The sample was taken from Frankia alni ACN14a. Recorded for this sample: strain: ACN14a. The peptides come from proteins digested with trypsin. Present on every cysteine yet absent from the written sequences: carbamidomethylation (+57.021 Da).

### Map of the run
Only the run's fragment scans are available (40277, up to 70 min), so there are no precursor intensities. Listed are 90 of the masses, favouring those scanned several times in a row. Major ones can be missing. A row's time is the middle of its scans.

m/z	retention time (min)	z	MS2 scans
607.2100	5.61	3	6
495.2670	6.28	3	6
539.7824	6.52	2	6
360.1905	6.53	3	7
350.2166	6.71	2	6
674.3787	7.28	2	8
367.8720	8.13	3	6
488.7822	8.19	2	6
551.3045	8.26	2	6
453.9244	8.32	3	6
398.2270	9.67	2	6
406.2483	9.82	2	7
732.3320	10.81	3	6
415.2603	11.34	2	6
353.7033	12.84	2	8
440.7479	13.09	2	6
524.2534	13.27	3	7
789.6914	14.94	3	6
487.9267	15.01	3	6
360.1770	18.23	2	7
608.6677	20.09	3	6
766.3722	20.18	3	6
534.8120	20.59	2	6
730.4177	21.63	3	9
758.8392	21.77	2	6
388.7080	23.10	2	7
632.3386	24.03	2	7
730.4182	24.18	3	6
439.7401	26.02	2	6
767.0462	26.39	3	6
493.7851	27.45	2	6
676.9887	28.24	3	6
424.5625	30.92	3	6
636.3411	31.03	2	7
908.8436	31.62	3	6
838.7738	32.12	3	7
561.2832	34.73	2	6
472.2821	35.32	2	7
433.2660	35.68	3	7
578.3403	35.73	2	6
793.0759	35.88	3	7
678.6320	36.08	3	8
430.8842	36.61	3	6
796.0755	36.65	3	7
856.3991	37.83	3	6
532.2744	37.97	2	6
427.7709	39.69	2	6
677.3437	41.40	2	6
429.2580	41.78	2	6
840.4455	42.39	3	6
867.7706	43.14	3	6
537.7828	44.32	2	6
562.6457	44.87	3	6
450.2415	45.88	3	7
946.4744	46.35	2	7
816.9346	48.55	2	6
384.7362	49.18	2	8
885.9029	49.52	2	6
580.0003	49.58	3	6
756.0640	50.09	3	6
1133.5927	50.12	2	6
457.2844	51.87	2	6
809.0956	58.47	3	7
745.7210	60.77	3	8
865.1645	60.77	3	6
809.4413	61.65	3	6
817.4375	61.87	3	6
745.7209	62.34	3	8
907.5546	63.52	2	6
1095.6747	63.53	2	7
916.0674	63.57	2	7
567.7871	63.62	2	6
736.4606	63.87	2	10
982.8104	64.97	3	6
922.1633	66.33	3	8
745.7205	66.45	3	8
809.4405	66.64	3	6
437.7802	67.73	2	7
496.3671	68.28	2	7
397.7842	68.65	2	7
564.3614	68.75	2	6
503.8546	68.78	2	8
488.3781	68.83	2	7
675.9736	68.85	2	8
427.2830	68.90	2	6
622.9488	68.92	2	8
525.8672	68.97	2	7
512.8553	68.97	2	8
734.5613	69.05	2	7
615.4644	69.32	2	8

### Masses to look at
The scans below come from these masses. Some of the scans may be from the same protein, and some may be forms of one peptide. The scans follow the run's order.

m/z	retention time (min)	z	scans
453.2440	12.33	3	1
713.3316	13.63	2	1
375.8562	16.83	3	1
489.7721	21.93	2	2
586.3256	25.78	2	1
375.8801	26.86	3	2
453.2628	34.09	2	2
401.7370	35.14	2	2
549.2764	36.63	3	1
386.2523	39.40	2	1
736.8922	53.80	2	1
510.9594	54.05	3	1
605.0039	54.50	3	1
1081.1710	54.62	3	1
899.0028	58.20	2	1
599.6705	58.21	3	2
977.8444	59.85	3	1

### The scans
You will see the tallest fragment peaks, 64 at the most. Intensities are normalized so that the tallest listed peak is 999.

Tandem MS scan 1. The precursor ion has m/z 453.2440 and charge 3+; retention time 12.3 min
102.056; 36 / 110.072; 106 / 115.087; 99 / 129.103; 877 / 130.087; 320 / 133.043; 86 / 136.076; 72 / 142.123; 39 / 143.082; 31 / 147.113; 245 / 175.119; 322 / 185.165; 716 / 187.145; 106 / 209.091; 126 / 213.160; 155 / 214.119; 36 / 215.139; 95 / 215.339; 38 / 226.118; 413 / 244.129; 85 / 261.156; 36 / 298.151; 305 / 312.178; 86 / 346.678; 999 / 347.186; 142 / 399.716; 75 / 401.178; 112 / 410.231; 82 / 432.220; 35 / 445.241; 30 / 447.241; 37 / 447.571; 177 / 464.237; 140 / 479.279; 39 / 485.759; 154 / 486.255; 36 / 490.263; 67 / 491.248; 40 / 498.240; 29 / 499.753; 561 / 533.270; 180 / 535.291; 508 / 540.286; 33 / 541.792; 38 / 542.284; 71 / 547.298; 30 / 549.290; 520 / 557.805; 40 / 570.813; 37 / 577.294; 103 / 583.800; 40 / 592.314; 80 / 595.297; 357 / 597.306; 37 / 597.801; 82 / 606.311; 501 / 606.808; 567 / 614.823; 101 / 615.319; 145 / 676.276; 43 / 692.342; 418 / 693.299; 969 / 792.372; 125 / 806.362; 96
Leading candidate: ERDQLREAVNK
Probability correct: 0.99
Ions assigned:
102.056; 36 = a1 / 110.072; 106 = ? / 115.087; 99 = ? / 129.103; 877 = y1-H2O / 130.087; 320 = y1-NH3 / 133.043; 86 = ? / 136.076; 72 = ? / 142.123; 39 = ? / 143.082; 31 = ? / 147.113; 245 = y1 / 175.119; 322 = ? / 185.165; 716 = ? / 187.145; 106 = ? / 209.091; 126 = ? / 213.160; 155 = ? / 214.119; 36 = ? / 215.139; 95 = ? / 215.339; 38 = ? / 226.118; 413 = ? / 244.129; 85 = y2-NH3 / 261.156; 36 = y2 / 298.151; 305 = ? / 312.178; 86 = ? / 346.678; 999 = ? / 347.186; 142 = ? / 399.716; 75 = b6²⁺ / 401.178; 112 = b3 / 410.231; 82 = y10³⁺ / 432.220; 35 = ? / 445.241; 30 = ? / 447.241; 37 = precursor-H2O³⁺ / 447.571; 177 = precursor-NH3³⁺ / 464.237; 140 = b7²⁺ / 479.279; 39 = y8²⁺ / 485.759; 154 = ? / 486.255; 36 = ? / 490.263; 67 = ? / 491.248; 40 = b8-NH3²⁺ / 498.240; 29 = ? / 499.753; 561 = b8²⁺ / 533.270; 180 = ? / 535.291; 508 = ? / 540.286; 33 = b9-H2O²⁺ / 541.792; 38 = ? / 542.284; 71 = ? / 547.298; 30 = ? / 549.290; 520 = b9²⁺ / 557.805; 40 = ? / 570.813; 37 = ? / 577.294; 103 = ? / 583.800; 40 = ? / 592.314; 80 = ? / 595.297; 357 = ? / 597.306; 37 = b10-H2O²⁺ / 597.801; 82 = b10-NH3²⁺ / 606.311; 501 = b10²⁺ / 606.808; 567 = b10²⁺ 13C / 614.823; 101 = ? / 615.319; 145 = ? / 676.276; 43 = ? / 692.342; 418 = ? / 693.299; 969 = ? / 792.372; 125 = ? / 806.362; 96 = ?
Probable co-eluting peptide: LVCTQER, 2+, precursor 453.23. Ions: y1 = 175.119, b2 = 213.160, y3 = 432.220, y4 = 533.270, y5 = 693.299, y6 = 792.372

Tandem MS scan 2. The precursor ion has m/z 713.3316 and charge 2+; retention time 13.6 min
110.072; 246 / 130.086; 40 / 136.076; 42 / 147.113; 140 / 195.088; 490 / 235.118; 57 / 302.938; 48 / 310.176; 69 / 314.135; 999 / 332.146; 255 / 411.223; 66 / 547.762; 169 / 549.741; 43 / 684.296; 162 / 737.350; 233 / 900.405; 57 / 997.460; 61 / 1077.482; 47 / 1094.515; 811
Leading candidate: HGHPPYPNDTYK
Probability correct: 0.99
Ions assigned:
110.072; 246 = immonium H / 130.086; 40 = y1-NH3 / 136.076; 42 = immonium Y / 147.113; 140 = y1 / 195.088; 490 = b2 / 235.118; 57 = int. HP / 302.938; 48 = ? / 310.176; 69 = y2 / 314.135; 999 = b3-H2O / 332.146; 255 = b3 / 411.223; 66 = y3 / 547.762; 169 = y9²⁺ / 549.741; 43 = b10-H2O²⁺ / 684.296; 162 = int. PPYPND / 737.350; 233 = y6 / 900.405; 57 = b8 / 997.460; 61 = y8 / 1077.482; 47 = y9-NH3 / 1094.515; 811 = y9

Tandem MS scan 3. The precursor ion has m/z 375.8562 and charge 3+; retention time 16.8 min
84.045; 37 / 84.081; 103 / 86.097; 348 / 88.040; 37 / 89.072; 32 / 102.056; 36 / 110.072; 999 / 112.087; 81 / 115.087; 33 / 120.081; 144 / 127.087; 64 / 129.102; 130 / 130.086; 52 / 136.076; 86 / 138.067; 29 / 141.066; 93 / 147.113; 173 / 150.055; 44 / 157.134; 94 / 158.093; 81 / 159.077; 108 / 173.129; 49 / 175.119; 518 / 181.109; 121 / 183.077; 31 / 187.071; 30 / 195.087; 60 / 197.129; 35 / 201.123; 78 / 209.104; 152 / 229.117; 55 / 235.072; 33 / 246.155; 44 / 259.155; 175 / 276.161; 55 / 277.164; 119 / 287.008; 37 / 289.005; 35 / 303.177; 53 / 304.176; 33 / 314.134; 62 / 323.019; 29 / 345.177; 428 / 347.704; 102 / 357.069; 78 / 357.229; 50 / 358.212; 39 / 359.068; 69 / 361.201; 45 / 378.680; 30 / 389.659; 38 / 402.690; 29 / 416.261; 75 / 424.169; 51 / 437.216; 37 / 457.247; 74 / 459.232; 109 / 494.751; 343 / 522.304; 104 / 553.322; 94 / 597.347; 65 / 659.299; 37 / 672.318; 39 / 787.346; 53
Leading candidate: HALDGDRWR
Probability correct: 0.99
Ions assigned:
84.045; 37 = ? / 84.081; 103 = ? / 86.097; 348 = immonium L/I / 88.040; 37 = immonium D / 89.072; 32 = ? / 102.056; 36 = ? / 110.072; 999 = immonium H / 112.087; 81 = immonium R-NH3 / 115.087; 33 = ? / 120.081; 144 = ? / 127.087; 64 = ? / 129.102; 130 = ? / 130.086; 52 = ? / 136.076; 86 = ? / 138.067; 29 = ? / 141.066; 93 = ? / 147.113; 173 = ? / 150.055; 44 = ? / 157.134; 94 = ? / 158.093; 81 = y1-NH3 / 159.077; 108 = ? / 173.129; 49 = ? / 175.119; 518 = y1 / 181.109; 121 = a2 / 183.077; 31 = ? / 187.071; 30 = ? / 195.087; 60 = ? / 197.129; 35 = ? / 201.123; 78 = int. LD-CO / 209.104; 152 = b2 / 229.117; 55 = int. LD / 235.072; 33 = ? / 246.155; 44 = ? / 259.155; 175 = y3²⁺ / 276.161; 55 = ? / 277.164; 119 = ? / 287.008; 37 = ? / 289.005; 35 = ? / 303.177; 53 = ? / 304.176; 33 = b3-H2O / 314.134; 62 = ? / 323.019; 29 = ? / 345.177; 428 = y5²⁺ / 347.704; 102 = ? / 357.069; 78 = ? / 357.229; 50 = ? / 358.212; 39 = ? / 359.068; 69 = ? / 361.201; 45 = y2 / 378.680; 30 = ? / 389.659; 38 = ? / 402.690; 29 = y6²⁺ / 416.261; 75 = ? / 424.169; 51 = ? / 437.216; 37 = b4 / 457.247; 74 = ? / 459.232; 109 = y7²⁺ / 494.751; 343 = y8²⁺ / 522.304; 104 = ? / 553.322; 94 = ? / 597.347; 65 = ? / 659.299; 37 = ? / 672.318; 39 = y5-NH3 / 787.346; 53 = y6-NH3

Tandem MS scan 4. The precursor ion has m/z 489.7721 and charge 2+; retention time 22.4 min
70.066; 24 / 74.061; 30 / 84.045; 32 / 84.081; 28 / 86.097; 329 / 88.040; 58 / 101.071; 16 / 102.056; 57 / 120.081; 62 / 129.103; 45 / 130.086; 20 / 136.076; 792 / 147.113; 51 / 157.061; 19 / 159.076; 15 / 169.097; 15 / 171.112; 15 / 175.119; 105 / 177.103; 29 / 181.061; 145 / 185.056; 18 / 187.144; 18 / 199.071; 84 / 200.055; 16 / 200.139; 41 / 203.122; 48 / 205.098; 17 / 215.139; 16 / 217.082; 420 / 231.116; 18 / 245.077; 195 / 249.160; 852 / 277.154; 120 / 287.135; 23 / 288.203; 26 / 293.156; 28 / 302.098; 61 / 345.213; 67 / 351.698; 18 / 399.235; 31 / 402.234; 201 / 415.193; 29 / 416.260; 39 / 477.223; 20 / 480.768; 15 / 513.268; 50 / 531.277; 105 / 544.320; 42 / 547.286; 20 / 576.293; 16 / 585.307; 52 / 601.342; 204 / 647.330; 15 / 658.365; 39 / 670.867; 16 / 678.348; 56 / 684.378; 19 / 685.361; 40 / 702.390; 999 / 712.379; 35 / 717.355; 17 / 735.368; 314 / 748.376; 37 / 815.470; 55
Leading candidate: YITGQQIR
Probability correct: 0.99
Ions assigned:
70.066; 24 = ? / 74.061; 30 = immonium T / 84.045; 32 = immonium Q-NH3 / 84.081; 28 = ? / 86.097; 329 = immonium L/I / 88.040; 58 = ? / 101.071; 16 = immonium Q / 102.056; 57 = ? / 120.081; 62 = ? / 129.103; 45 = ? / 130.086; 20 = ? / 136.076; 792 = immonium Y / 147.113; 51 = ? / 157.061; 19 = ? / 159.076; 15 = int. TG / 169.097; 15 = ? / 171.112; 15 = ? / 175.119; 105 = y1 / 177.103; 29 = ? / 181.061; 145 = ? / 185.056; 18 = ? / 187.144; 18 = int. IT-CO / 199.071; 84 = ? / 200.055; 16 = ? / 200.139; 41 = ? / 203.122; 48 = ? / 205.098; 17 = ? / 215.139; 16 = int. IT / 217.082; 420 = ? / 231.116; 18 = ? / 245.077; 195 = ? / 249.160; 852 = a2 / 277.154; 120 = b2 / 287.135; 23 = int. TGQ / 288.203; 26 = y2 / 293.156; 28 = ? / 302.098; 61 = ? / 345.213; 67 = ? / 351.698; 18 = y6²⁺ / 399.235; 31 = y3-NH3 / 402.234; 201 = ? / 415.193; 29 = int. TGQQ / 416.260; 39 = y3 / 477.223; 20 = ? / 480.768; 15 = precursor-H2O²⁺ / 513.268; 50 = ? / 531.277; 105 = ? / 544.320; 42 = y4 / 547.286; 20 = ? / 576.293; 16 = ? / 585.307; 52 = ? / 601.342; 204 = y5 / 647.330; 15 = ? / 658.365; 39 = ? / 670.867; 16 = ? / 678.348; 56 = ? / 684.378; 19 = y6-H2O / 685.361; 40 = y6-NH3 / 702.390; 999 = y6 / 712.379; 35 = ? / 717.355; 17 = ? / 735.368; 314 = ? / 748.376; 37 = ? / 815.470; 55 = y7

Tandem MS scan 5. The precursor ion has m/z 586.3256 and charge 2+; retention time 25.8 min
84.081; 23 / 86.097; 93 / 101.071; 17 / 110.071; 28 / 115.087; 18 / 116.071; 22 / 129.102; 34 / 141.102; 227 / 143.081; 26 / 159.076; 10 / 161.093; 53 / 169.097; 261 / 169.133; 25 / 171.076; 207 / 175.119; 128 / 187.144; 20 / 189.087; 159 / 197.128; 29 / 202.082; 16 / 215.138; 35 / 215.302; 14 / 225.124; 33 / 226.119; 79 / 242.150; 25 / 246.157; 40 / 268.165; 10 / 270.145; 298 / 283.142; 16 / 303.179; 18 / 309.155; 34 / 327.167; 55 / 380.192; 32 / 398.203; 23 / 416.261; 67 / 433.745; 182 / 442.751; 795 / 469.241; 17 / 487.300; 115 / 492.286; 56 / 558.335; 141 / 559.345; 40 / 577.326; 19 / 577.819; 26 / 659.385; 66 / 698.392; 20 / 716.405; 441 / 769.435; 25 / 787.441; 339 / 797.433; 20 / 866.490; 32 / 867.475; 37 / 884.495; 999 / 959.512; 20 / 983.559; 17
Leading candidate: STVPAGTAAGIAR
Probability correct: 0.99
Ions assigned:
84.081; 23 = ? / 86.097; 93 = immonium L/I / 101.071; 17 = ? / 110.071; 28 = ? / 115.087; 18 = int. AA-CO / 116.071; 22 = ? / 129.102; 34 = ? / 141.102; 227 = int. PA-CO / 143.081; 26 = int. AA / 159.076; 10 = int. GT / 161.093; 53 = a2 / 169.097; 261 = int. PA / 169.133; 25 = int. VP-CO / 171.076; 207 = b2-H2O / 175.119; 128 = y1 / 187.144; 20 = ? / 189.087; 159 = b2 / 197.128; 29 = int. VP / 202.082; 16 = ? / 215.138; 35 = ? / 215.302; 14 = ? / 225.124; 33 = ? / 226.119; 79 = int. PAG / 242.150; 25 = int. AGI / 246.157; 40 = y2 / 268.165; 10 = int. VPA / 270.145; 298 = b3-H2O / 283.142; 16 = ? / 303.179; 18 = ? / 309.155; 34 = ? / 327.167; 55 = int. PAGT / 380.192; 32 = ? / 398.203; 23 = int. PAGTA / 416.261; 67 = y4 / 433.745; 182 = y10-H2O²⁺ / 442.751; 795 = y10²⁺ / 469.241; 17 = int. PAGTAA / 487.300; 115 = y5 / 492.286; 56 = y11²⁺ / 558.335; 141 = y6 / 559.345; 40 = ? / 577.326; 19 = precursor-H2O²⁺ / 577.819; 26 = ? / 659.385; 66 = y7 / 698.392; 20 = y8-H2O / 716.405; 441 = y8 / 769.435; 25 = y9-H2O / 787.441; 339 = y9 / 797.433; 20 = ? / 866.490; 32 = y10-H2O / 867.475; 37 = y10-NH3 / 884.495; 999 = y10 / 959.512; 20 = ? / 983.559; 17 = y11

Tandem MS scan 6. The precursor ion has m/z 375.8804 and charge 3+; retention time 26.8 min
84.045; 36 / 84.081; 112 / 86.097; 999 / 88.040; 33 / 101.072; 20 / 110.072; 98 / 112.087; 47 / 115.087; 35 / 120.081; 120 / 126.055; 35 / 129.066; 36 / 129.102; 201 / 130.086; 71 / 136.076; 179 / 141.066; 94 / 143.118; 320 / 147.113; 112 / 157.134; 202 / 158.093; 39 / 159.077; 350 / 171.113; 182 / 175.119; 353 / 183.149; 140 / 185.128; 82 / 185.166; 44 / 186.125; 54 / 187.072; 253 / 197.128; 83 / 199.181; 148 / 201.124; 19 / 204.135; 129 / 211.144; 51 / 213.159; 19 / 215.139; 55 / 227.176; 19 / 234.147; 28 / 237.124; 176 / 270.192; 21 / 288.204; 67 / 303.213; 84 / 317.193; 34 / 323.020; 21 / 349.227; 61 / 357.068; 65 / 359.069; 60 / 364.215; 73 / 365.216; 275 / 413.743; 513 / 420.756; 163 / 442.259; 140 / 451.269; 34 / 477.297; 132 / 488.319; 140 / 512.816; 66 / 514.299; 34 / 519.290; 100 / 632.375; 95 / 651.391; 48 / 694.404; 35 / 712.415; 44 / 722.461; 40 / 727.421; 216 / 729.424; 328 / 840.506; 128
Leading candidate: DALPPLSEKR
Probability correct: 0.99
Ions assigned:
84.045; 36 = immonium E-H2O / 84.081; 112 = immonium K-NH3 / 86.097; 999 = immonium L/I / 88.040; 33 = a1 / 101.072; 20 = ? / 110.072; 98 = ? / 112.087; 47 = immonium R-NH3 / 115.087; 35 = ? / 120.081; 120 = ? / 126.055; 35 = ? / 129.066; 36 = ? / 129.102; 201 = ? / 130.086; 71 = ? / 136.076; 179 = ? / 141.066; 94 = ? / 143.118; 320 = ? / 147.113; 112 = ? / 157.134; 202 = int. AL-CO / 158.093; 39 = y1-NH3 / 159.077; 350 = a2 / 171.113; 182 = ? / 175.119; 353 = y1 / 183.149; 140 = int. LP-CO / 185.128; 82 = int. AL / 185.166; 44 = ? / 186.125; 54 = ? / 187.072; 253 = b2 / 197.128; 83 = ? / 199.181; 148 = ? / 201.124; 19 = int. LS / 204.135; 129 = ? / 211.144; 51 = int. LP / 213.159; 19 = ? / 215.139; 55 = ? / 227.176; 19 = ? / 234.147; 28 = ? / 237.124; 176 = ? / 270.192; 21 = ? / 288.204; 67 = ? / 303.213; 84 = y2 / 317.193; 34 = ? / 323.020; 21 = ? / 349.227; 61 = ? / 357.068; 65 = ? / 359.069; 60 = ? / 364.215; 73 = ? / 365.216; 275 = y6²⁺ / 413.743; 513 = y7²⁺ / 420.756; 163 = ? / 442.259; 140 = ? / 451.269; 34 = ? / 477.297; 132 = ? / 488.319; 140 = ? / 512.816; 66 = ? / 514.299; 34 = ? / 519.290; 100 = y4 / 632.375; 95 = y5 / 651.391; 48 = ? / 694.404; 35 = ? / 712.415; 44 = ? / 722.461; 40 = ? / 727.421; 216 = ? / 729.424; 328 = y6 / 840.506; 128 = ?

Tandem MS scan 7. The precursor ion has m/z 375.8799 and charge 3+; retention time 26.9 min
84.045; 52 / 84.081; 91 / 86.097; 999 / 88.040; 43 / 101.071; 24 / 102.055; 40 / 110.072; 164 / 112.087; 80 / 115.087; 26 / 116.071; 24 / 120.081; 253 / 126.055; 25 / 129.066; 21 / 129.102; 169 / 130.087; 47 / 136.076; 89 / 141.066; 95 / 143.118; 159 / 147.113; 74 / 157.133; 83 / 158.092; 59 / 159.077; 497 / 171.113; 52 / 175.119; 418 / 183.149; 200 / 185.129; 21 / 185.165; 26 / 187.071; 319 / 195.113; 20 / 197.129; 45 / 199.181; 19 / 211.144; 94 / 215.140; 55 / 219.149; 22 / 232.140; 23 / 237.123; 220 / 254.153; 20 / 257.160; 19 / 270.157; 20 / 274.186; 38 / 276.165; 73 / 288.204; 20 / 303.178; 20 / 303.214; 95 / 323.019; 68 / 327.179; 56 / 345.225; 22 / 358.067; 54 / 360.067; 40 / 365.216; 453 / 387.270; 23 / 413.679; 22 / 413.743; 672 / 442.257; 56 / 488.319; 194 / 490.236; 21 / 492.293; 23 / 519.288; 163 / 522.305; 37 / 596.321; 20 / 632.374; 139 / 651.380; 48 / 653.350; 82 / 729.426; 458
The same precursor as scan 6 and at about the same time. The peaks in common include scan 6's b2, y1, y2, y4, y5, y6, y6²⁺ and y7²⁺.
Leading candidate: DALPPLSEKR
Probability correct: 0.99
Ions assigned:
84.045; 52 = immonium E-H2O / 84.081; 91 = immonium K-NH3 / 86.097; 999 = immonium L/I / 88.040; 43 = a1 / 101.071; 24 = ? / 102.055; 40 = immonium E / 110.072; 164 = ? / 112.087; 80 = immonium R-NH3 / 115.087; 26 = ? / 116.071; 24 = ? / 120.081; 253 = ? / 126.055; 25 = ? / 129.066; 21 = ? / 129.102; 169 = ? / 130.087; 47 = ? / 136.076; 89 = ? / 141.066; 95 = ? / 143.118; 159 = ? / 147.113; 74 = ? / 157.133; 83 = int. AL-CO / 158.092; 59 = y1-NH3 / 159.077; 497 = a2 / 171.113; 52 = ? / 175.119; 418 = y1 / 183.149; 200 = int. LP-CO / 185.129; 21 = int. AL / 185.165; 26 = ? / 187.071; 319 = b2 / 195.113; 20 = int. PP / 197.129; 45 = ? / 199.181; 19 = ? / 211.144; 94 = int. LP / 215.140; 55 = ? / 219.149; 22 = ? / 232.140; 23 = ? / 237.123; 220 = ? / 254.153; 20 = ? / 257.160; 19 = ? / 270.157; 20 = ? / 274.186; 38 = ? / 276.165; 73 = y7³⁺ / 288.204; 20 = ? / 303.178; 20 = ? / 303.214; 95 = y2 / 323.019; 68 = ? / 327.179; 56 = ? / 345.225; 22 = ? / 358.067; 54 = ? / 360.067; 40 = ? / 365.216; 453 = y6²⁺ / 387.270; 23 = ? / 413.679; 22 = ? / 413.743; 672 = y7²⁺ / 442.257; 56 = ? / 488.319; 194 = ? / 490.236; 21 = ? / 492.293; 23 = ? / 519.288; 163 = y4 / 522.305; 37 = ? / 596.321; 20 = ? / 632.374; 139 = y5 / 651.380; 48 = ? / 653.350; 82 = ? / 729.426; 458 = y6

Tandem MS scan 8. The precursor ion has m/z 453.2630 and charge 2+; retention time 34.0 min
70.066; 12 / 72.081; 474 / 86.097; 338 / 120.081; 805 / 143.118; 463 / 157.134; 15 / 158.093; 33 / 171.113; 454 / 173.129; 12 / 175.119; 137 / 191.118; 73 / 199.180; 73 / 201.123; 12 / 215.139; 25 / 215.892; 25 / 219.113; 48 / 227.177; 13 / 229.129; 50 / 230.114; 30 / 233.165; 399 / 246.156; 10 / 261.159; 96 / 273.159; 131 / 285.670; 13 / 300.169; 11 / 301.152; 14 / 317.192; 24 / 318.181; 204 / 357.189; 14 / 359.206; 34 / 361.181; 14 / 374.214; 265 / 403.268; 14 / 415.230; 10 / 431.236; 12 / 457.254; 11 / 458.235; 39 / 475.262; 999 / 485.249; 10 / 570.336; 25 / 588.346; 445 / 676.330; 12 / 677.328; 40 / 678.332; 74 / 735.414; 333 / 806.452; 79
Leading candidate: VAFITGAAR
Probability correct: 0.99
Ions assigned:
70.066; 12 = ? / 72.081; 474 = immonium V / 86.097; 338 = immonium L/I / 120.081; 805 = immonium F / 143.118; 463 = a2 / 157.134; 15 = ? / 158.093; 33 = y1-NH3 / 171.113; 454 = b2 / 173.129; 12 = ? / 175.119; 137 = y1 / 191.118; 73 = int. AF-CO / 199.180; 73 = ? / 201.123; 12 = ? / 215.139; 25 = int. IT / 215.892; 25 = ? / 219.113; 48 = int. AF / 227.177; 13 = ? / 229.129; 50 = y2-NH3 / 230.114; 30 = int. TGA / 233.165; 399 = int. FI-CO / 246.156; 10 = y2 / 261.159; 96 = int. FI / 273.159; 131 = ? / 285.670; 13 = y6-H2O²⁺ / 300.169; 11 = b3-H2O / 301.152; 14 = int. TGAA / 317.192; 24 = y3 / 318.181; 204 = b3 / 357.189; 14 = y4-NH3 / 359.206; 34 = y7-H2O²⁺ / 361.181; 14 = ? / 374.214; 265 = y4 / 403.268; 14 = ? / 415.230; 10 = ? / 431.236; 12 = ? / 457.254; 11 = y5-H2O / 458.235; 39 = y5-NH3 / 475.262; 999 = y5 / 485.249; 10 = ? / 570.336; 25 = y6-H2O / 588.346; 445 = y6 / 676.330; 12 = ? / 677.328; 40 = ? / 678.332; 74 = ? / 735.414; 333 = y7 / 806.452; 79 = y8

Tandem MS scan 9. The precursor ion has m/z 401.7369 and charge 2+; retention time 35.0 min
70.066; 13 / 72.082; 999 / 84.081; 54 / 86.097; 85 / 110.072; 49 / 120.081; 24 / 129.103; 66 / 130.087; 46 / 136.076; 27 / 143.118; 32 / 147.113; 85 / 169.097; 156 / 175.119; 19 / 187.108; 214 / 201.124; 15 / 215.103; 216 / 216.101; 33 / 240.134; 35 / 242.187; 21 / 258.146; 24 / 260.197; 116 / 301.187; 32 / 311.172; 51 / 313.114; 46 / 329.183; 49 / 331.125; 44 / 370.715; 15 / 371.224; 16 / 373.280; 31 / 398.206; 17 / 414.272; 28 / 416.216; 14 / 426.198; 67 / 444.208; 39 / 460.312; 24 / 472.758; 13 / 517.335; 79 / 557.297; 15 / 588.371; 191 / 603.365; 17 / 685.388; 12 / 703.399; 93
Leading candidate: VDAGSLLK
Probability correct: 0.99
Ions assigned:
70.066; 13 = ? / 72.082; 999 = immonium V / 84.081; 54 = immonium K-NH3 / 86.097; 85 = immonium L/I / 110.072; 49 = ? / 120.081; 24 = ? / 129.103; 66 = y1-H2O / 130.087; 46 = y1-NH3 / 136.076; 27 = ? / 143.118; 32 = ? / 147.113; 85 = y1 / 169.097; 156 = ? / 175.119; 19 = ? / 187.108; 214 = a2 / 201.124; 15 = int. SL / 215.103; 216 = b2 / 216.101; 33 = ? / 240.134; 35 = ? / 242.187; 21 = y2-H2O / 258.146; 24 = a3 / 260.197; 116 = y2 / 301.187; 32 = ? / 311.172; 51 = ? / 313.114; 46 = ? / 329.183; 49 = int. AGSL / 331.125; 44 = int. DAGS / 370.715; 15 = ? / 371.224; 16 = ? / 373.280; 31 = y3 / 398.206; 17 = ? / 414.272; 28 = ? / 416.216; 14 = ? / 426.198; 67 = ? / 444.208; 39 = ? / 460.312; 24 = y4 / 472.758; 13 = ? / 517.335; 79 = y5 / 557.297; 15 = ? / 588.371; 191 = y6 / 603.365; 17 = ? / 685.388; 12 = y7-H2O / 703.399; 93 = y7

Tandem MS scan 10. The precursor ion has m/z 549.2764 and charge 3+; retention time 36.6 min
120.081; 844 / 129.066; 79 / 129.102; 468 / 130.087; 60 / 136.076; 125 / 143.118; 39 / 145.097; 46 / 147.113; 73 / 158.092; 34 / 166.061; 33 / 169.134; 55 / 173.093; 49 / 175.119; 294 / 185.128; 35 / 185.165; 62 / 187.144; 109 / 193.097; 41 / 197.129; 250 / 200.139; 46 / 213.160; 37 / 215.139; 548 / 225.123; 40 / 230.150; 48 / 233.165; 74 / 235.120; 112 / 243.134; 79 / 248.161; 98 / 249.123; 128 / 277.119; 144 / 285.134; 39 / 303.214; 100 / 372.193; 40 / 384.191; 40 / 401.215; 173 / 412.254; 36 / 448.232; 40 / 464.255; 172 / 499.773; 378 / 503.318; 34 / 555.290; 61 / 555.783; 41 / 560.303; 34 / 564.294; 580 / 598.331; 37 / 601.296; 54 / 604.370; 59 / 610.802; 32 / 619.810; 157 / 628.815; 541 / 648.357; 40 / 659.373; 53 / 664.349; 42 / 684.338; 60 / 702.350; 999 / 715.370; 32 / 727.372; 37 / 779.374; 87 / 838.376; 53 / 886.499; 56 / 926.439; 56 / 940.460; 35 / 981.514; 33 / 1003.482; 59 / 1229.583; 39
Leading candidate: EIFEEAGLRAEPER
Probability correct: 0.99
Ions assigned:
120.081; 844 = immonium F / 129.066; 79 = int. AG / 129.102; 468 = ? / 130.087; 60 = ? / 136.076; 125 = ? / 143.118; 39 = ? / 145.097; 46 = ? / 147.113; 73 = ? / 158.092; 34 = y1-NH3 / 166.061; 33 = ? / 169.134; 55 = ? / 173.093; 49 = ? / 175.119; 294 = y1 / 185.128; 35 = ? / 185.165; 62 = ? / 187.144; 109 = ? / 193.097; 41 = ? / 197.129; 250 = ? / 200.139; 46 = ? / 213.160; 37 = ? / 215.139; 548 = a2 / 225.123; 40 = b2-H2O / 230.150; 48 = ? / 233.165; 74 = ? / 235.120; 112 = ? / 243.134; 79 = b2 / 248.161; 98 = ? / 249.123; 128 = int. FE-CO / 277.119; 144 = int. FE / 285.134; 39 = ? / 303.214; 100 = ? / 372.193; 40 = b3-H2O / 384.191; 40 = y3-NH3 / 401.215; 173 = y3 / 412.254; 36 = ? / 448.232; 40 = ? / 464.255; 172 = y8²⁺ / 499.773; 378 = y9²⁺ / 503.318; 34 = ? / 555.290; 61 = y10-H2O²⁺ / 555.783; 41 = y10-NH3²⁺ / 560.303; 34 = ? / 564.294; 580 = y10²⁺ / 598.331; 37 = ? / 601.296; 54 = y5 / 604.370; 59 = ? / 610.802; 32 = ? / 619.810; 157 = y11-H2O²⁺ / 628.815; 541 = y11²⁺ / 648.357; 40 = ? / 659.373; 53 = ? / 664.349; 42 = ? / 684.338; 60 = ? / 702.350; 999 = y12²⁺ / 715.370; 32 = ? / 727.372; 37 = ? / 779.374; 87 = ? / 838.376; 53 = ? / 886.499; 56 = ? / 926.439; 56 = ? / 940.460; 35 = ? / 981.514; 33 = y9-NH3 / 1003.482; 59 = ? / 1229.583; 39 = ?

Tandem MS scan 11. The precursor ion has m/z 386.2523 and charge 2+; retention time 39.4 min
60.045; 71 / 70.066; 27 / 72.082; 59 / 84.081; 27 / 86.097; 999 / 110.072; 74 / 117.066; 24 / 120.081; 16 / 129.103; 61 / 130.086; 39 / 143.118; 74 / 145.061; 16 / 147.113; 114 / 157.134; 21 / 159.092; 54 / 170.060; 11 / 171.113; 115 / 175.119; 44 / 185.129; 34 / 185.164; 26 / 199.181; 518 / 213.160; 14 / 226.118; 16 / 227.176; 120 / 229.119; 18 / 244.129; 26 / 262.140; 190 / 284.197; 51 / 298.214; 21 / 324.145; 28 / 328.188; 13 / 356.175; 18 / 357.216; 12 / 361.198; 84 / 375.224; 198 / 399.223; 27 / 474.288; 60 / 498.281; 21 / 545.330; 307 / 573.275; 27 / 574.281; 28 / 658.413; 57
Leading candidate: LLAVLDK
Probability correct: 0.99
Ions assigned:
60.045; 71 = ? / 70.066; 27 = ? / 72.082; 59 = immonium V / 84.081; 27 = immonium K-NH3 / 86.097; 999 = immonium L/I / 110.072; 74 = ? / 117.066; 24 = ? / 120.081; 16 = ? / 129.103; 61 = y1-H2O / 130.086; 39 = y1-NH3 / 143.118; 74 = int. AV-CO / 145.061; 16 = ? / 147.113; 114 = y1 / 157.134; 21 = int. LA-CO / 159.092; 54 = ? / 170.060; 11 = ? / 171.113; 115 = int. AV / 175.119; 44 = ? / 185.129; 34 = int. LA / 185.164; 26 = int. VL-CO / 199.181; 518 = a2 / 213.160; 14 = int. VL / 226.118; 16 = ? / 227.176; 120 = b2 / 229.119; 18 = int. LD / 244.129; 26 = y2-H2O / 262.140; 190 = y2 / 284.197; 51 = int. LAV / 298.214; 21 = b3 / 324.145; 28 = ? / 328.188; 13 = int. VLD / 356.175; 18 = ? / 357.216; 12 = y3-H2O / 361.198; 84 = ? / 375.224; 198 = y3 / 399.223; 27 = int. AVLD / 474.288; 60 = y4 / 498.281; 21 = ? / 545.330; 307 = y5 / 573.275; 27 = ? / 574.281; 28 = ? / 658.413; 57 = y6

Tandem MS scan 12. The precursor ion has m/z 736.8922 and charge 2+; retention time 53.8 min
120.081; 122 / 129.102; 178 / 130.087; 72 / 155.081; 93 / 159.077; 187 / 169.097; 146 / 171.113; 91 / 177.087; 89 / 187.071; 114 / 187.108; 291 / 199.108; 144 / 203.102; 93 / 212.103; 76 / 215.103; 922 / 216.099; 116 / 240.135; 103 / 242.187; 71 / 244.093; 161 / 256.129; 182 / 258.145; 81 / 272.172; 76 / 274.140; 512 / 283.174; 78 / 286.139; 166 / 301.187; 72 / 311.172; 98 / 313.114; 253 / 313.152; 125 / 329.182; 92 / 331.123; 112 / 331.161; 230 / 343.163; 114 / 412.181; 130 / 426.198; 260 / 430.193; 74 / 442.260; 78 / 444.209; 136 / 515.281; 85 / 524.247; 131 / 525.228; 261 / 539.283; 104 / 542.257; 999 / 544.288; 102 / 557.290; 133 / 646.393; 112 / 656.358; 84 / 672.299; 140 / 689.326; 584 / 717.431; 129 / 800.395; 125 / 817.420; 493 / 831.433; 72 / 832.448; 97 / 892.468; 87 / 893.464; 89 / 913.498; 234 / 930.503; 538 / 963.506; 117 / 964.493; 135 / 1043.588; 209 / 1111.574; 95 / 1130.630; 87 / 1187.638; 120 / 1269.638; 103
Relative to scan 9, the neutral mass is about 670.31 Da heavier. Shared peaks include scan 9's b2. Shifted by that mass: that scan's y1 to 817.420 (y8 here), y2 to 930.503 (y9 here), y3 to 1043.588 (y10 here), y4 to 1130.630 (y11 here), y5 to 1187.638 (y12 here).
Leading candidate: VDAGSLLKFPNGPTG
Probability correct: 0.99
Ions assigned:
120.081; 122 = immonium F / 129.102; 178 = ? / 130.087; 72 = ? / 155.081; 93 = int. GP / 159.077; 187 = y2-H2O / 169.097; 146 = ? / 171.113; 91 = int. PT-CO / 177.087; 89 = y2 / 187.071; 114 = int. DA / 187.108; 291 = a2 / 199.108; 144 = int. PT / 203.102; 93 = ? / 212.103; 76 = int. PN / 215.103; 922 = b2 / 216.099; 116 = int. AGS / 240.135; 103 = ? / 242.187; 71 = int. LK / 244.093; 161 = int. DAG / 256.129; 182 = y3-H2O / 258.145; 81 = a3 / 272.172; 76 = ? / 274.140; 512 = y3 / 283.174; 78 = ? / 286.139; 166 = b3 / 301.187; 72 = ? / 311.172; 98 = ? / 313.114; 253 = ? / 313.152; 125 = y4-H2O / 329.182; 92 = int. AGSL / 331.123; 112 = int. DAGS / 331.161; 230 = y4 / 343.163; 114 = b4 / 412.181; 130 = b5-H2O / 426.198; 260 = ? / 430.193; 74 = b5 / 442.260; 78 = ? / 444.209; 136 = ? / 515.281; 85 = ? / 524.247; 131 = y6-H2O / 525.228; 261 = y6-NH3 / 539.283; 104 = ? / 542.257; 999 = y6 / 544.288; 102 = ? / 557.290; 133 = ? / 646.393; 112 = ? / 656.358; 84 = b7 / 672.299; 140 = y7-NH3 / 689.326; 584 = y7 / 717.431; 129 = ? / 800.395; 125 = y8-NH3 / 817.420; 493 = y8 / 831.433; 72 = ? / 832.448; 97 = ? / 892.468; 87 = ? / 893.464; 89 = ? / 913.498; 234 = ? / 930.503; 538 = y9 / 963.506; 117 = ? / 964.493; 135 = ? / 1043.588; 209 = y10 / 1111.574; 95 = ? / 1130.630; 87 = y11 / 1187.638; 120 = y12 / 1269.638; 103 = ?

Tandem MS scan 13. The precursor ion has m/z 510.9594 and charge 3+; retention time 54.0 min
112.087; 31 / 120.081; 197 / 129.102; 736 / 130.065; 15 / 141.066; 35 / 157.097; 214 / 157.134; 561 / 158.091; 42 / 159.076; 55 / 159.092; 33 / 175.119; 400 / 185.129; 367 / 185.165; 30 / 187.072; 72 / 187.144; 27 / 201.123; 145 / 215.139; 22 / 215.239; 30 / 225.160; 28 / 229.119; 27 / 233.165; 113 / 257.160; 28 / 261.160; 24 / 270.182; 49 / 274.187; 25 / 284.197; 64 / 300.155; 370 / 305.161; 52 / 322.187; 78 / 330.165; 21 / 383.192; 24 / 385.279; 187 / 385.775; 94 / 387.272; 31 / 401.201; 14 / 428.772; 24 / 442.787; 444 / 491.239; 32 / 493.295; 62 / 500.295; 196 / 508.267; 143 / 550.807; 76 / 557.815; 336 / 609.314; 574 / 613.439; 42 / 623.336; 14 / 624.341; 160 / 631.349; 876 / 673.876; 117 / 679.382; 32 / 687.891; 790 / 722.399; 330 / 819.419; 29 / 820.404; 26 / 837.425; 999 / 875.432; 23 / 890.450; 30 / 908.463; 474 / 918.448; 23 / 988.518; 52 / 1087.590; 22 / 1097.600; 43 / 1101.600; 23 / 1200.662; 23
Leading candidate: GVLFDDDRILLVR
Probability correct: 0.99
Ions assigned:
112.087; 31 = immonium R-NH3 / 120.081; 197 = immonium F / 129.102; 736 = a2 / 130.065; 15 = ? / 141.066; 35 = ? / 157.097; 214 = b2 / 157.134; 561 = ? / 158.091; 42 = y1-NH3 / 159.076; 55 = ? / 159.092; 33 = ? / 175.119; 400 = y1 / 185.129; 367 = ? / 185.165; 30 = ? / 187.072; 72 = ? / 187.144; 27 = ? / 201.123; 145 = ? / 215.139; 22 = ? / 215.239; 30 = ? / 225.160; 28 = ? / 229.119; 27 = ? / 233.165; 113 = int. LF-CO / 257.160; 28 = y2-NH3 / 261.160; 24 = int. LF / 270.182; 49 = b3 / 274.187; 25 = y2 / 284.197; 64 = ? / 300.155; 370 = ? / 305.161; 52 = ? / 322.187; 78 = ? / 330.165; 21 = ? / 383.192; 24 = ? / 385.279; 187 = y6²⁺ / 385.775; 94 = ? / 387.272; 31 = y3 / 401.201; 14 = ? / 428.772; 24 = ? / 442.787; 444 = y7²⁺ / 491.239; 32 = ? / 493.295; 62 = ? / 500.295; 196 = ? / 508.267; 143 = ? / 550.807; 76 = ? / 557.815; 336 = y9²⁺ / 609.314; 574 = ? / 613.439; 42 = y5 / 623.336; 14 = ? / 624.341; 160 = ? / 631.349; 876 = y10²⁺ / 673.876; 117 = ? / 679.382; 32 = y11-NH3²⁺ / 687.891; 790 = y11²⁺ / 722.399; 330 = ? / 819.419; 29 = ? / 820.404; 26 = ? / 837.425; 999 = ? / 875.432; 23 = ? / 890.450; 30 = ? / 908.463; 474 = ? / 918.448; 23 = ? / 988.518; 52 = ? / 1087.590; 22 = ? / 1097.600; 43 = y9-NH3 / 1101.600; 23 = ? / 1200.662; 23 = ?

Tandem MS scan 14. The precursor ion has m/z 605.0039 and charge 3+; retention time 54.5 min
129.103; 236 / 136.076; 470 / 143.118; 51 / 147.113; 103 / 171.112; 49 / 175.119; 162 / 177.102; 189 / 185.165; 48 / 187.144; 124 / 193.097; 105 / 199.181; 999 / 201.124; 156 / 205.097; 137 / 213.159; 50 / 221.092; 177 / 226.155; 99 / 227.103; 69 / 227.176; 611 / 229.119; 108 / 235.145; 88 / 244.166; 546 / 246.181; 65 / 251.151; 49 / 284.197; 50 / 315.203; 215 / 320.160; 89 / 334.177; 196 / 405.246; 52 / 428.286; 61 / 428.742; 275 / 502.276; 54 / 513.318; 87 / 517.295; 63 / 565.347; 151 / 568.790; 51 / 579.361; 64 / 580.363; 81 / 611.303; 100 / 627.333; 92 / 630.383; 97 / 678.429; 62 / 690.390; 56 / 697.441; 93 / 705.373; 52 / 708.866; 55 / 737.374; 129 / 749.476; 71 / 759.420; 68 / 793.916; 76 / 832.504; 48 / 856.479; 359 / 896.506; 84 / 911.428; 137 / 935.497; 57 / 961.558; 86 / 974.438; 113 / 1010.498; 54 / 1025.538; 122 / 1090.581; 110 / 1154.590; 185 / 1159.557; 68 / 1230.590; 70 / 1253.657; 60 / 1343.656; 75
Leading candidate: ILIGYVEEM[+15.9949]ALHLAPK
Probability correct: 0.99
Ions assigned:
129.103; 236 = y1-H2O / 136.076; 470 = immonium Y / 143.118; 51 = int. IG-CO / 147.113; 103 = y1 / 171.112; 49 = int. IG / 175.119; 162 = ? / 177.102; 189 = ? / 185.165; 48 = ? / 187.144; 124 = ? / 193.097; 105 = int. GY-CO / 199.181; 999 = a2 / 201.124; 156 = int. VE-CO / 205.097; 137 = ? / 213.159; 50 = ? / 221.092; 177 = int. GY / 226.155; 99 = y2-H2O / 227.103; 69 = ? / 227.176; 611 = b2 / 229.119; 108 = int. VE / 235.145; 88 = ? / 244.166; 546 = y2 / 246.181; 65 = ? / 251.151; 49 = int. LH / 284.197; 50 = int. LIG / 315.203; 215 = y3 / 320.160; 89 = int. GYV / 334.177; 196 = int. IGY / 405.246; 52 = ? / 428.286; 61 = y4 / 428.742; 275 = ? / 502.276; 54 = ? / 513.318; 87 = ? / 517.295; 63 = ? / 565.347; 151 = y5 / 568.790; 51 = y10-H2O²⁺ / 579.361; 64 = ? / 580.363; 81 = ? / 611.303; 100 = ? / 627.333; 92 = y11²⁺ / 630.383; 97 = ? / 678.429; 62 = y6 / 690.390; 56 = ? / 697.441; 93 = ? / 705.373; 52 = y13-CH4SO²⁺ / 708.866; 55 = y12²⁺ / 737.374; 129 = y13²⁺ / 749.476; 71 = y7 / 759.420; 68 = ? / 793.916; 76 = y14²⁺ / 832.504; 48 = y8-CH4SO / 856.479; 359 = ? / 896.506; 84 = y8 / 911.428; 137 = ? / 935.497; 57 = ? / 961.558; 86 = ? / 974.438; 113 = ? / 1010.498; 54 = ? / 1025.538; 122 = y9 / 1090.581; 110 = ? / 1154.590; 185 = y10 / 1159.557; 68 = ? / 1230.590; 70 = ? / 1253.657; 60 = y11 / 1343.656; 75 = ?

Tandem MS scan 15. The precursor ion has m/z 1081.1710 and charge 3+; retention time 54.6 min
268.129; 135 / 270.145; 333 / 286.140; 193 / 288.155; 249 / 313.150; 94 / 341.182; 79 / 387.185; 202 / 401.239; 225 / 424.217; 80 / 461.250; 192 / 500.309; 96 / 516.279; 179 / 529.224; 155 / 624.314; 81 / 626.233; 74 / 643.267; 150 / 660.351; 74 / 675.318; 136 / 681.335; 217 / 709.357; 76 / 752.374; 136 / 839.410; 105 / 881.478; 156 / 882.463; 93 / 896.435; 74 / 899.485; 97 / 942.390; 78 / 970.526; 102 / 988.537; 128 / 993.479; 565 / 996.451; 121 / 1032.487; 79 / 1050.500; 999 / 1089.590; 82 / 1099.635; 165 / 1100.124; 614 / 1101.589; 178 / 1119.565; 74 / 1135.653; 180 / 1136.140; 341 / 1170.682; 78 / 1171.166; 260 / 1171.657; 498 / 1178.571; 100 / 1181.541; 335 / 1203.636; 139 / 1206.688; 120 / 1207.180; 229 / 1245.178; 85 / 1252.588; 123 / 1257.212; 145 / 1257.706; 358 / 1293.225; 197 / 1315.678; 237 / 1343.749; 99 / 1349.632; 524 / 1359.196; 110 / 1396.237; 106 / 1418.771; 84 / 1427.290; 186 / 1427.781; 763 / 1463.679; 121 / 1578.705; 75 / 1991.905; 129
Leading candidate: SSIIVTGSTAAMMPNTTDNPAMGPGSAGYGWAK
Probability correct: 0.99
Ions assigned:
268.129; 135 = ? / 270.145; 333 = b3-H2O / 286.140; 193 = ? / 288.155; 249 = b3 / 313.150; 94 = int. PNT / 341.182; 79 = ? / 387.185; 202 = ? / 401.239; 225 = b4 / 424.217; 80 = ? / 461.250; 192 = y4 / 500.309; 96 = b5 / 516.279; 179 = ? / 529.224; 155 = int. PNTTD / 624.314; 81 = y5 / 626.233; 74 = ? / 643.267; 150 = int. PNTTDN / 660.351; 74 = ? / 675.318; 136 = y14²⁺ / 681.335; 217 = y6 / 709.357; 76 = ? / 752.374; 136 = y7 / 839.410; 105 = y8 / 881.478; 156 = ? / 882.463; 93 = ? / 896.435; 74 = y9 / 899.485; 97 = b10-H2O / 942.390; 78 = ? / 970.526; 102 = b11-H2O / 988.537; 128 = b11 / 993.479; 565 = y10 / 996.451; 121 = y20²⁺ / 1032.487; 79 = y11-H2O / 1050.500; 999 = y11 / 1089.590; 82 = ? / 1099.635; 165 = ? / 1100.124; 614 = ? / 1101.589; 178 = ? / 1119.565; 74 = b12 / 1135.653; 180 = ? / 1136.140; 341 = ? / 1170.682; 78 = ? / 1171.166; 260 = ? / 1171.657; 498 = ? / 1178.571; 100 = ? / 1181.541; 335 = y12 / 1203.636; 139 = ? / 1206.688; 120 = ? / 1207.180; 229 = ? / 1245.178; 85 = ? / 1252.588; 123 = y13 / 1257.212; 145 = ? / 1257.706; 358 = ? / 1293.225; 197 = ? / 1315.678; 237 = ? / 1343.749; 99 = ? / 1349.632; 524 = y14 / 1359.196; 110 = ? / 1396.237; 106 = ? / 1418.771; 84 = ? / 1427.290; 186 = ? / 1427.781; 763 = ? / 1463.679; 121 = y15 / 1578.705; 75 = y16 / 1991.905; 129 = y20

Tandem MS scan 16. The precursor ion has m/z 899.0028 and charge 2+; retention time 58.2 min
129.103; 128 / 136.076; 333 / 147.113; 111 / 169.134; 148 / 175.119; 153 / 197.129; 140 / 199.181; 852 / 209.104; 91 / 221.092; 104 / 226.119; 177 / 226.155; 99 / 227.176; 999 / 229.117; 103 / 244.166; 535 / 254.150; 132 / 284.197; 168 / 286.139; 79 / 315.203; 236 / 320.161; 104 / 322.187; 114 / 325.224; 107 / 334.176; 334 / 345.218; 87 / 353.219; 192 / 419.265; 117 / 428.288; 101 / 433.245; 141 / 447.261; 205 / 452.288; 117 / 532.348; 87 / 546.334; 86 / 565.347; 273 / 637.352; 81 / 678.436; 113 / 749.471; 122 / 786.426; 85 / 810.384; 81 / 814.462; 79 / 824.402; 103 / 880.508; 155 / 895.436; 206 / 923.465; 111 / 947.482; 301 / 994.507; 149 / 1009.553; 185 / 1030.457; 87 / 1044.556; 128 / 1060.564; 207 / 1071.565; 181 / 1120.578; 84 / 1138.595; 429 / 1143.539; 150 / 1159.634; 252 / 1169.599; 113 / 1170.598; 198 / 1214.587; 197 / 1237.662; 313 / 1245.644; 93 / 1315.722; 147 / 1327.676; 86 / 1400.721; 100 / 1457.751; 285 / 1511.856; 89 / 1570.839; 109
Against scan 14, the neutral mass is about 16.00 Da lighter. The peaks in common include scan 14's b2, y1, y2, y3, y4, y5, y6 and y7. Moved by the same mass: scan 14's y8 to 880.508, y9 to 1009.553, y10 to 1138.595, y11 to 1237.662.
Leading candidate: ILIGYVEEMALHLAPK
Probability correct: 0.99
Ions assigned:
129.103; 128 = y1-H2O / 136.076; 333 = immonium Y / 147.113; 111 = y1 / 169.134; 148 = ? / 175.119; 153 = ? / 197.129; 140 = ? / 199.181; 852 = a2 / 209.104; 91 = ? / 221.092; 104 = int. GY / 226.119; 177 = ? / 226.155; 99 = y2-H2O / 227.176; 999 = b2 / 229.117; 103 = int. VE / 244.166; 535 = y2 / 254.150; 132 = ? / 284.197; 168 = int. LIG / 286.139; 79 = ? / 315.203; 236 = y3 / 320.161; 104 = int. GYV / 322.187; 114 = int. ALH / 325.224; 107 = ? / 334.176; 334 = int. IGY / 345.218; 87 = ? / 353.219; 192 = ? / 419.265; 117 = ? / 428.288; 101 = y4 / 433.245; 141 = int. IGYV / 447.261; 205 = int. LIGY / 452.288; 117 = ? / 532.348; 87 = ? / 546.334; 86 = ? / 565.347; 273 = y5 / 637.352; 81 = ? / 678.436; 113 = y6 / 749.471; 122 = y7 / 786.426; 85 = ? / 810.384; 81 = ? / 814.462; 79 = ? / 824.402; 103 = ? / 880.508; 155 = y8 / 895.436; 206 = ? / 923.465; 111 = ? / 947.482; 301 = ? / 994.507; 149 = ? / 1009.553; 185 = y9 / 1030.457; 87 = ? / 1044.556; 128 = ? / 1060.564; 207 = ? / 1071.565; 181 = ? / 1120.578; 84 = y10-H2O / 1138.595; 429 = y10 / 1143.539; 150 = ? / 1159.634; 252 = ? / 1169.599; 113 = ? / 1170.598; 198 = ? / 1214.587; 197 = ? / 1237.662; 313 = y11 / 1245.644; 93 = ? / 1315.722; 147 = ? / 1327.676; 86 = ? / 1400.721; 100 = y12 / 1457.751; 285 = y13 / 1511.856; 89 = ? / 1570.839; 109 = y14

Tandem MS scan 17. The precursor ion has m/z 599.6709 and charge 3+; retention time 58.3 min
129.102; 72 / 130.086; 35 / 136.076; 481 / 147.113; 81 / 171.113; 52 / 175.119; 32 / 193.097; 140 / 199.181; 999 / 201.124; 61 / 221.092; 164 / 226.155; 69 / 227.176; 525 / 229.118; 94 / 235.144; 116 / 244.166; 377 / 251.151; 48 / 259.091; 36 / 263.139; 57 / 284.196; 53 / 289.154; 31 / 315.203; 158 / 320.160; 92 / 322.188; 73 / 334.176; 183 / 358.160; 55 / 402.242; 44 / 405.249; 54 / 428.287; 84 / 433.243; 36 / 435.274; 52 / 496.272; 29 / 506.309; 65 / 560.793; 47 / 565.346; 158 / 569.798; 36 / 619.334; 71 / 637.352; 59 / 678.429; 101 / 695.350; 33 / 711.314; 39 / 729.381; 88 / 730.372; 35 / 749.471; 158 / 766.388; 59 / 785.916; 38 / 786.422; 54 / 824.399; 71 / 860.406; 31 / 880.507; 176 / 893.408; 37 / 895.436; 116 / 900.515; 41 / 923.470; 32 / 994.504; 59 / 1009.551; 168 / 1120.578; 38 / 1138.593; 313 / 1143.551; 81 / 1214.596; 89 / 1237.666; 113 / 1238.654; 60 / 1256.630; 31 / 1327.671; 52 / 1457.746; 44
Same neutral mass as scan 16, at another charge and at about the same time. Recurring here: scan 16's y5, y6, y7, y8, y9, y10, y11 and y13.
Leading candidate: ILIGYVEEMALHLAPK
Probability correct: 0.99
Ions assigned:
129.102; 72 = y1-H2O / 130.086; 35 = y1-NH3 / 136.076; 481 = immonium Y / 147.113; 81 = y1 / 171.113; 52 = int. IG / 175.119; 32 = ? / 193.097; 140 = int. GY-CO / 199.181; 999 = a2 / 201.124; 61 = int. VE-CO / 221.092; 164 = int. GY / 226.155; 69 = y2-H2O / 227.176; 525 = b2 / 229.118; 94 = int. VE / 235.144; 116 = int. YV-CO / 244.166; 377 = y2 / 251.151; 48 = int. LH / 259.091; 36 = int. EE / 263.139; 57 = int. YV / 284.196; 53 = int. LIG / 289.154; 31 = ? / 315.203; 158 = y3 / 320.160; 92 = int. GYV / 322.188; 73 = int. ALH / 334.176; 183 = int. IGY / 358.160; 55 = int. VEE / 402.242; 44 = ? / 405.249; 54 = ? / 428.287; 84 = y4 / 433.243; 36 = int. IGYV / 435.274; 52 = int. ALHL / 496.272; 29 = y9-H2O²⁺ / 506.309; 65 = ? / 560.793; 47 = y10-H2O²⁺ / 565.346; 158 = y5 / 569.798; 36 = y10²⁺ / 619.334; 71 = y11²⁺ / 637.352; 59 = ? / 678.429; 101 = y6 / 695.350; 33 = ? / 711.314; 39 = ? / 729.381; 88 = y13²⁺ / 730.372; 35 = ? / 749.471; 158 = y7 / 766.388; 59 = ? / 785.916; 38 = y14²⁺ / 786.422; 54 = y14²⁺ 13C / 824.399; 71 = ? / 860.406; 31 = ? / 880.507; 176 = y8 / 893.408; 37 = ? / 895.436; 116 = ? / 900.515; 41 = ? / 923.470; 32 = ? / 994.504; 59 = ? / 1009.551; 168 = y9 / 1120.578; 38 = y10-H2O / 1138.593; 313 = y10 / 1143.551; 81 = ? / 1214.596; 89 = ? / 1237.666; 113 = y11 / 1238.654; 60 = ? / 1256.630; 31 = ? / 1327.671; 52 = ? / 1457.746; 44 = y13

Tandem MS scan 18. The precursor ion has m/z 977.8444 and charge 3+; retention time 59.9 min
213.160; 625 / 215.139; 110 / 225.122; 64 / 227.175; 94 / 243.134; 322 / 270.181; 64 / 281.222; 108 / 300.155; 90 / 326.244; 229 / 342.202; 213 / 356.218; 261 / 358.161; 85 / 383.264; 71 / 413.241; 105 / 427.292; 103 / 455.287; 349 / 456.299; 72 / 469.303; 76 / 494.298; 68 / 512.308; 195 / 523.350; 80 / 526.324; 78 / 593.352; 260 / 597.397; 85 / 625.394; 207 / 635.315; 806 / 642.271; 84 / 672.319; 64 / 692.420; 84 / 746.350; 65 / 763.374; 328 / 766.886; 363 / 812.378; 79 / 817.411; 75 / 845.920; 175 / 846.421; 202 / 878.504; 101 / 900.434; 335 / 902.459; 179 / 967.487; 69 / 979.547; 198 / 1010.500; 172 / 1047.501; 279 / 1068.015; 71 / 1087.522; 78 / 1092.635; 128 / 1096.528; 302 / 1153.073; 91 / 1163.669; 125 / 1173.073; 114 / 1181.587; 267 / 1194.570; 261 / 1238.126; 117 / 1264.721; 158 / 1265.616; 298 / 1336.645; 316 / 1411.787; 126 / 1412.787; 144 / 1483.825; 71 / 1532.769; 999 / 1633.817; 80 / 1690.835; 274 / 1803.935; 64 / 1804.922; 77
Leading candidate: no peptide assigned
Part of the spectrum fits: ELDLAFTALTWVPLHAR, 2+, precursor 977.03. Ions: b2 = 243.134, b3 = 358.161, y5 = 593.352, y6 = 692.420, y7 = 878.504, y8 = 979.547, y9 = 1092.635, y10 = 1163.669, y11 = 1264.721, y12 = 1411.787

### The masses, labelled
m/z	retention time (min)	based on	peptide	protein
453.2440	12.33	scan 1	ERDQLREAVNK	Carveol dehydrogenase (Q0RTV6)
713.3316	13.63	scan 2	HGHPPYPNDTYK	MutT/nudix family protein (Q0RQW5)
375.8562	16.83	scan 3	HALDGDRWR	udgA
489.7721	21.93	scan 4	YITGQQIR	Carveol dehydrogenase (Q0RTV6)
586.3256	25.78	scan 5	STVPAGTAAGIAR	udgA
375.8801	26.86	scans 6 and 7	DALPPLSEKR	MutT/nudix family protein (Q0RQW5)
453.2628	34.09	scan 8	VAFITGAAR	Carveol dehydrogenase (Q0RTV6)
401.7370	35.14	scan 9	VDAGSLLK	Carveol dehydrogenase (Q0RTV6)
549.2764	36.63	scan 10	EIFEEAGLRAEPER	MutT/nudix family protein (Q0RQW5)
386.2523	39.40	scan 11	LLAVLDK	MutT/nudix family protein (Q0RQW5)
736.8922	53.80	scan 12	VDAGSLLKFPNGPTG	Carveol dehydrogenase (Q0RTV6)
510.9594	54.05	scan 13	GVLFDDDRILLVR	MutT/nudix family protein (Q0RQW5)
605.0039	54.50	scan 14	ILIGYVEEM[+15.9949]ALHLAPK	Carveol dehydrogenase (Q0RTV6)
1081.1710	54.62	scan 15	SSIIVTGSTAAMMPNTTDNPAMGPGSAGYGWAK	Carveol dehydrogenase (Q0RTV6)
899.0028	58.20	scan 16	ILIGYVEEMALHLAPK	Carveol dehydrogenase (Q0RTV6)
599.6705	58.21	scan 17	ILIGYVEEMALHLAPK	Carveol dehydrogenase (Q0RTV6)
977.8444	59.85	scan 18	unknown	-

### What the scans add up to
- Scans 1, 4, 8, 9, 12, 14, 15, 16 and 17: 7 peptides of Carveol dehydrogenase (FRAAL0316, Q0RTV6). These scans cover residues 9-17, 79-89, 145-177, 179-194 and 266-288 of its 288 residues.
- Scans 2, 6, 7, 10, 11 and 13: 5 peptides of MutT/nudix family protein (FRAAL1399, Q0RQW5). These scans cover residues 148-160, 187-207, 210-221 and 248-257 of its 280 residues.
- Scans 3 and 5: 2 peptides of UDP-glucose 6-dehydrogenase (udgA, Q0RDT9). These scans cover residues 139-151 and 446-454 of its 507 residues.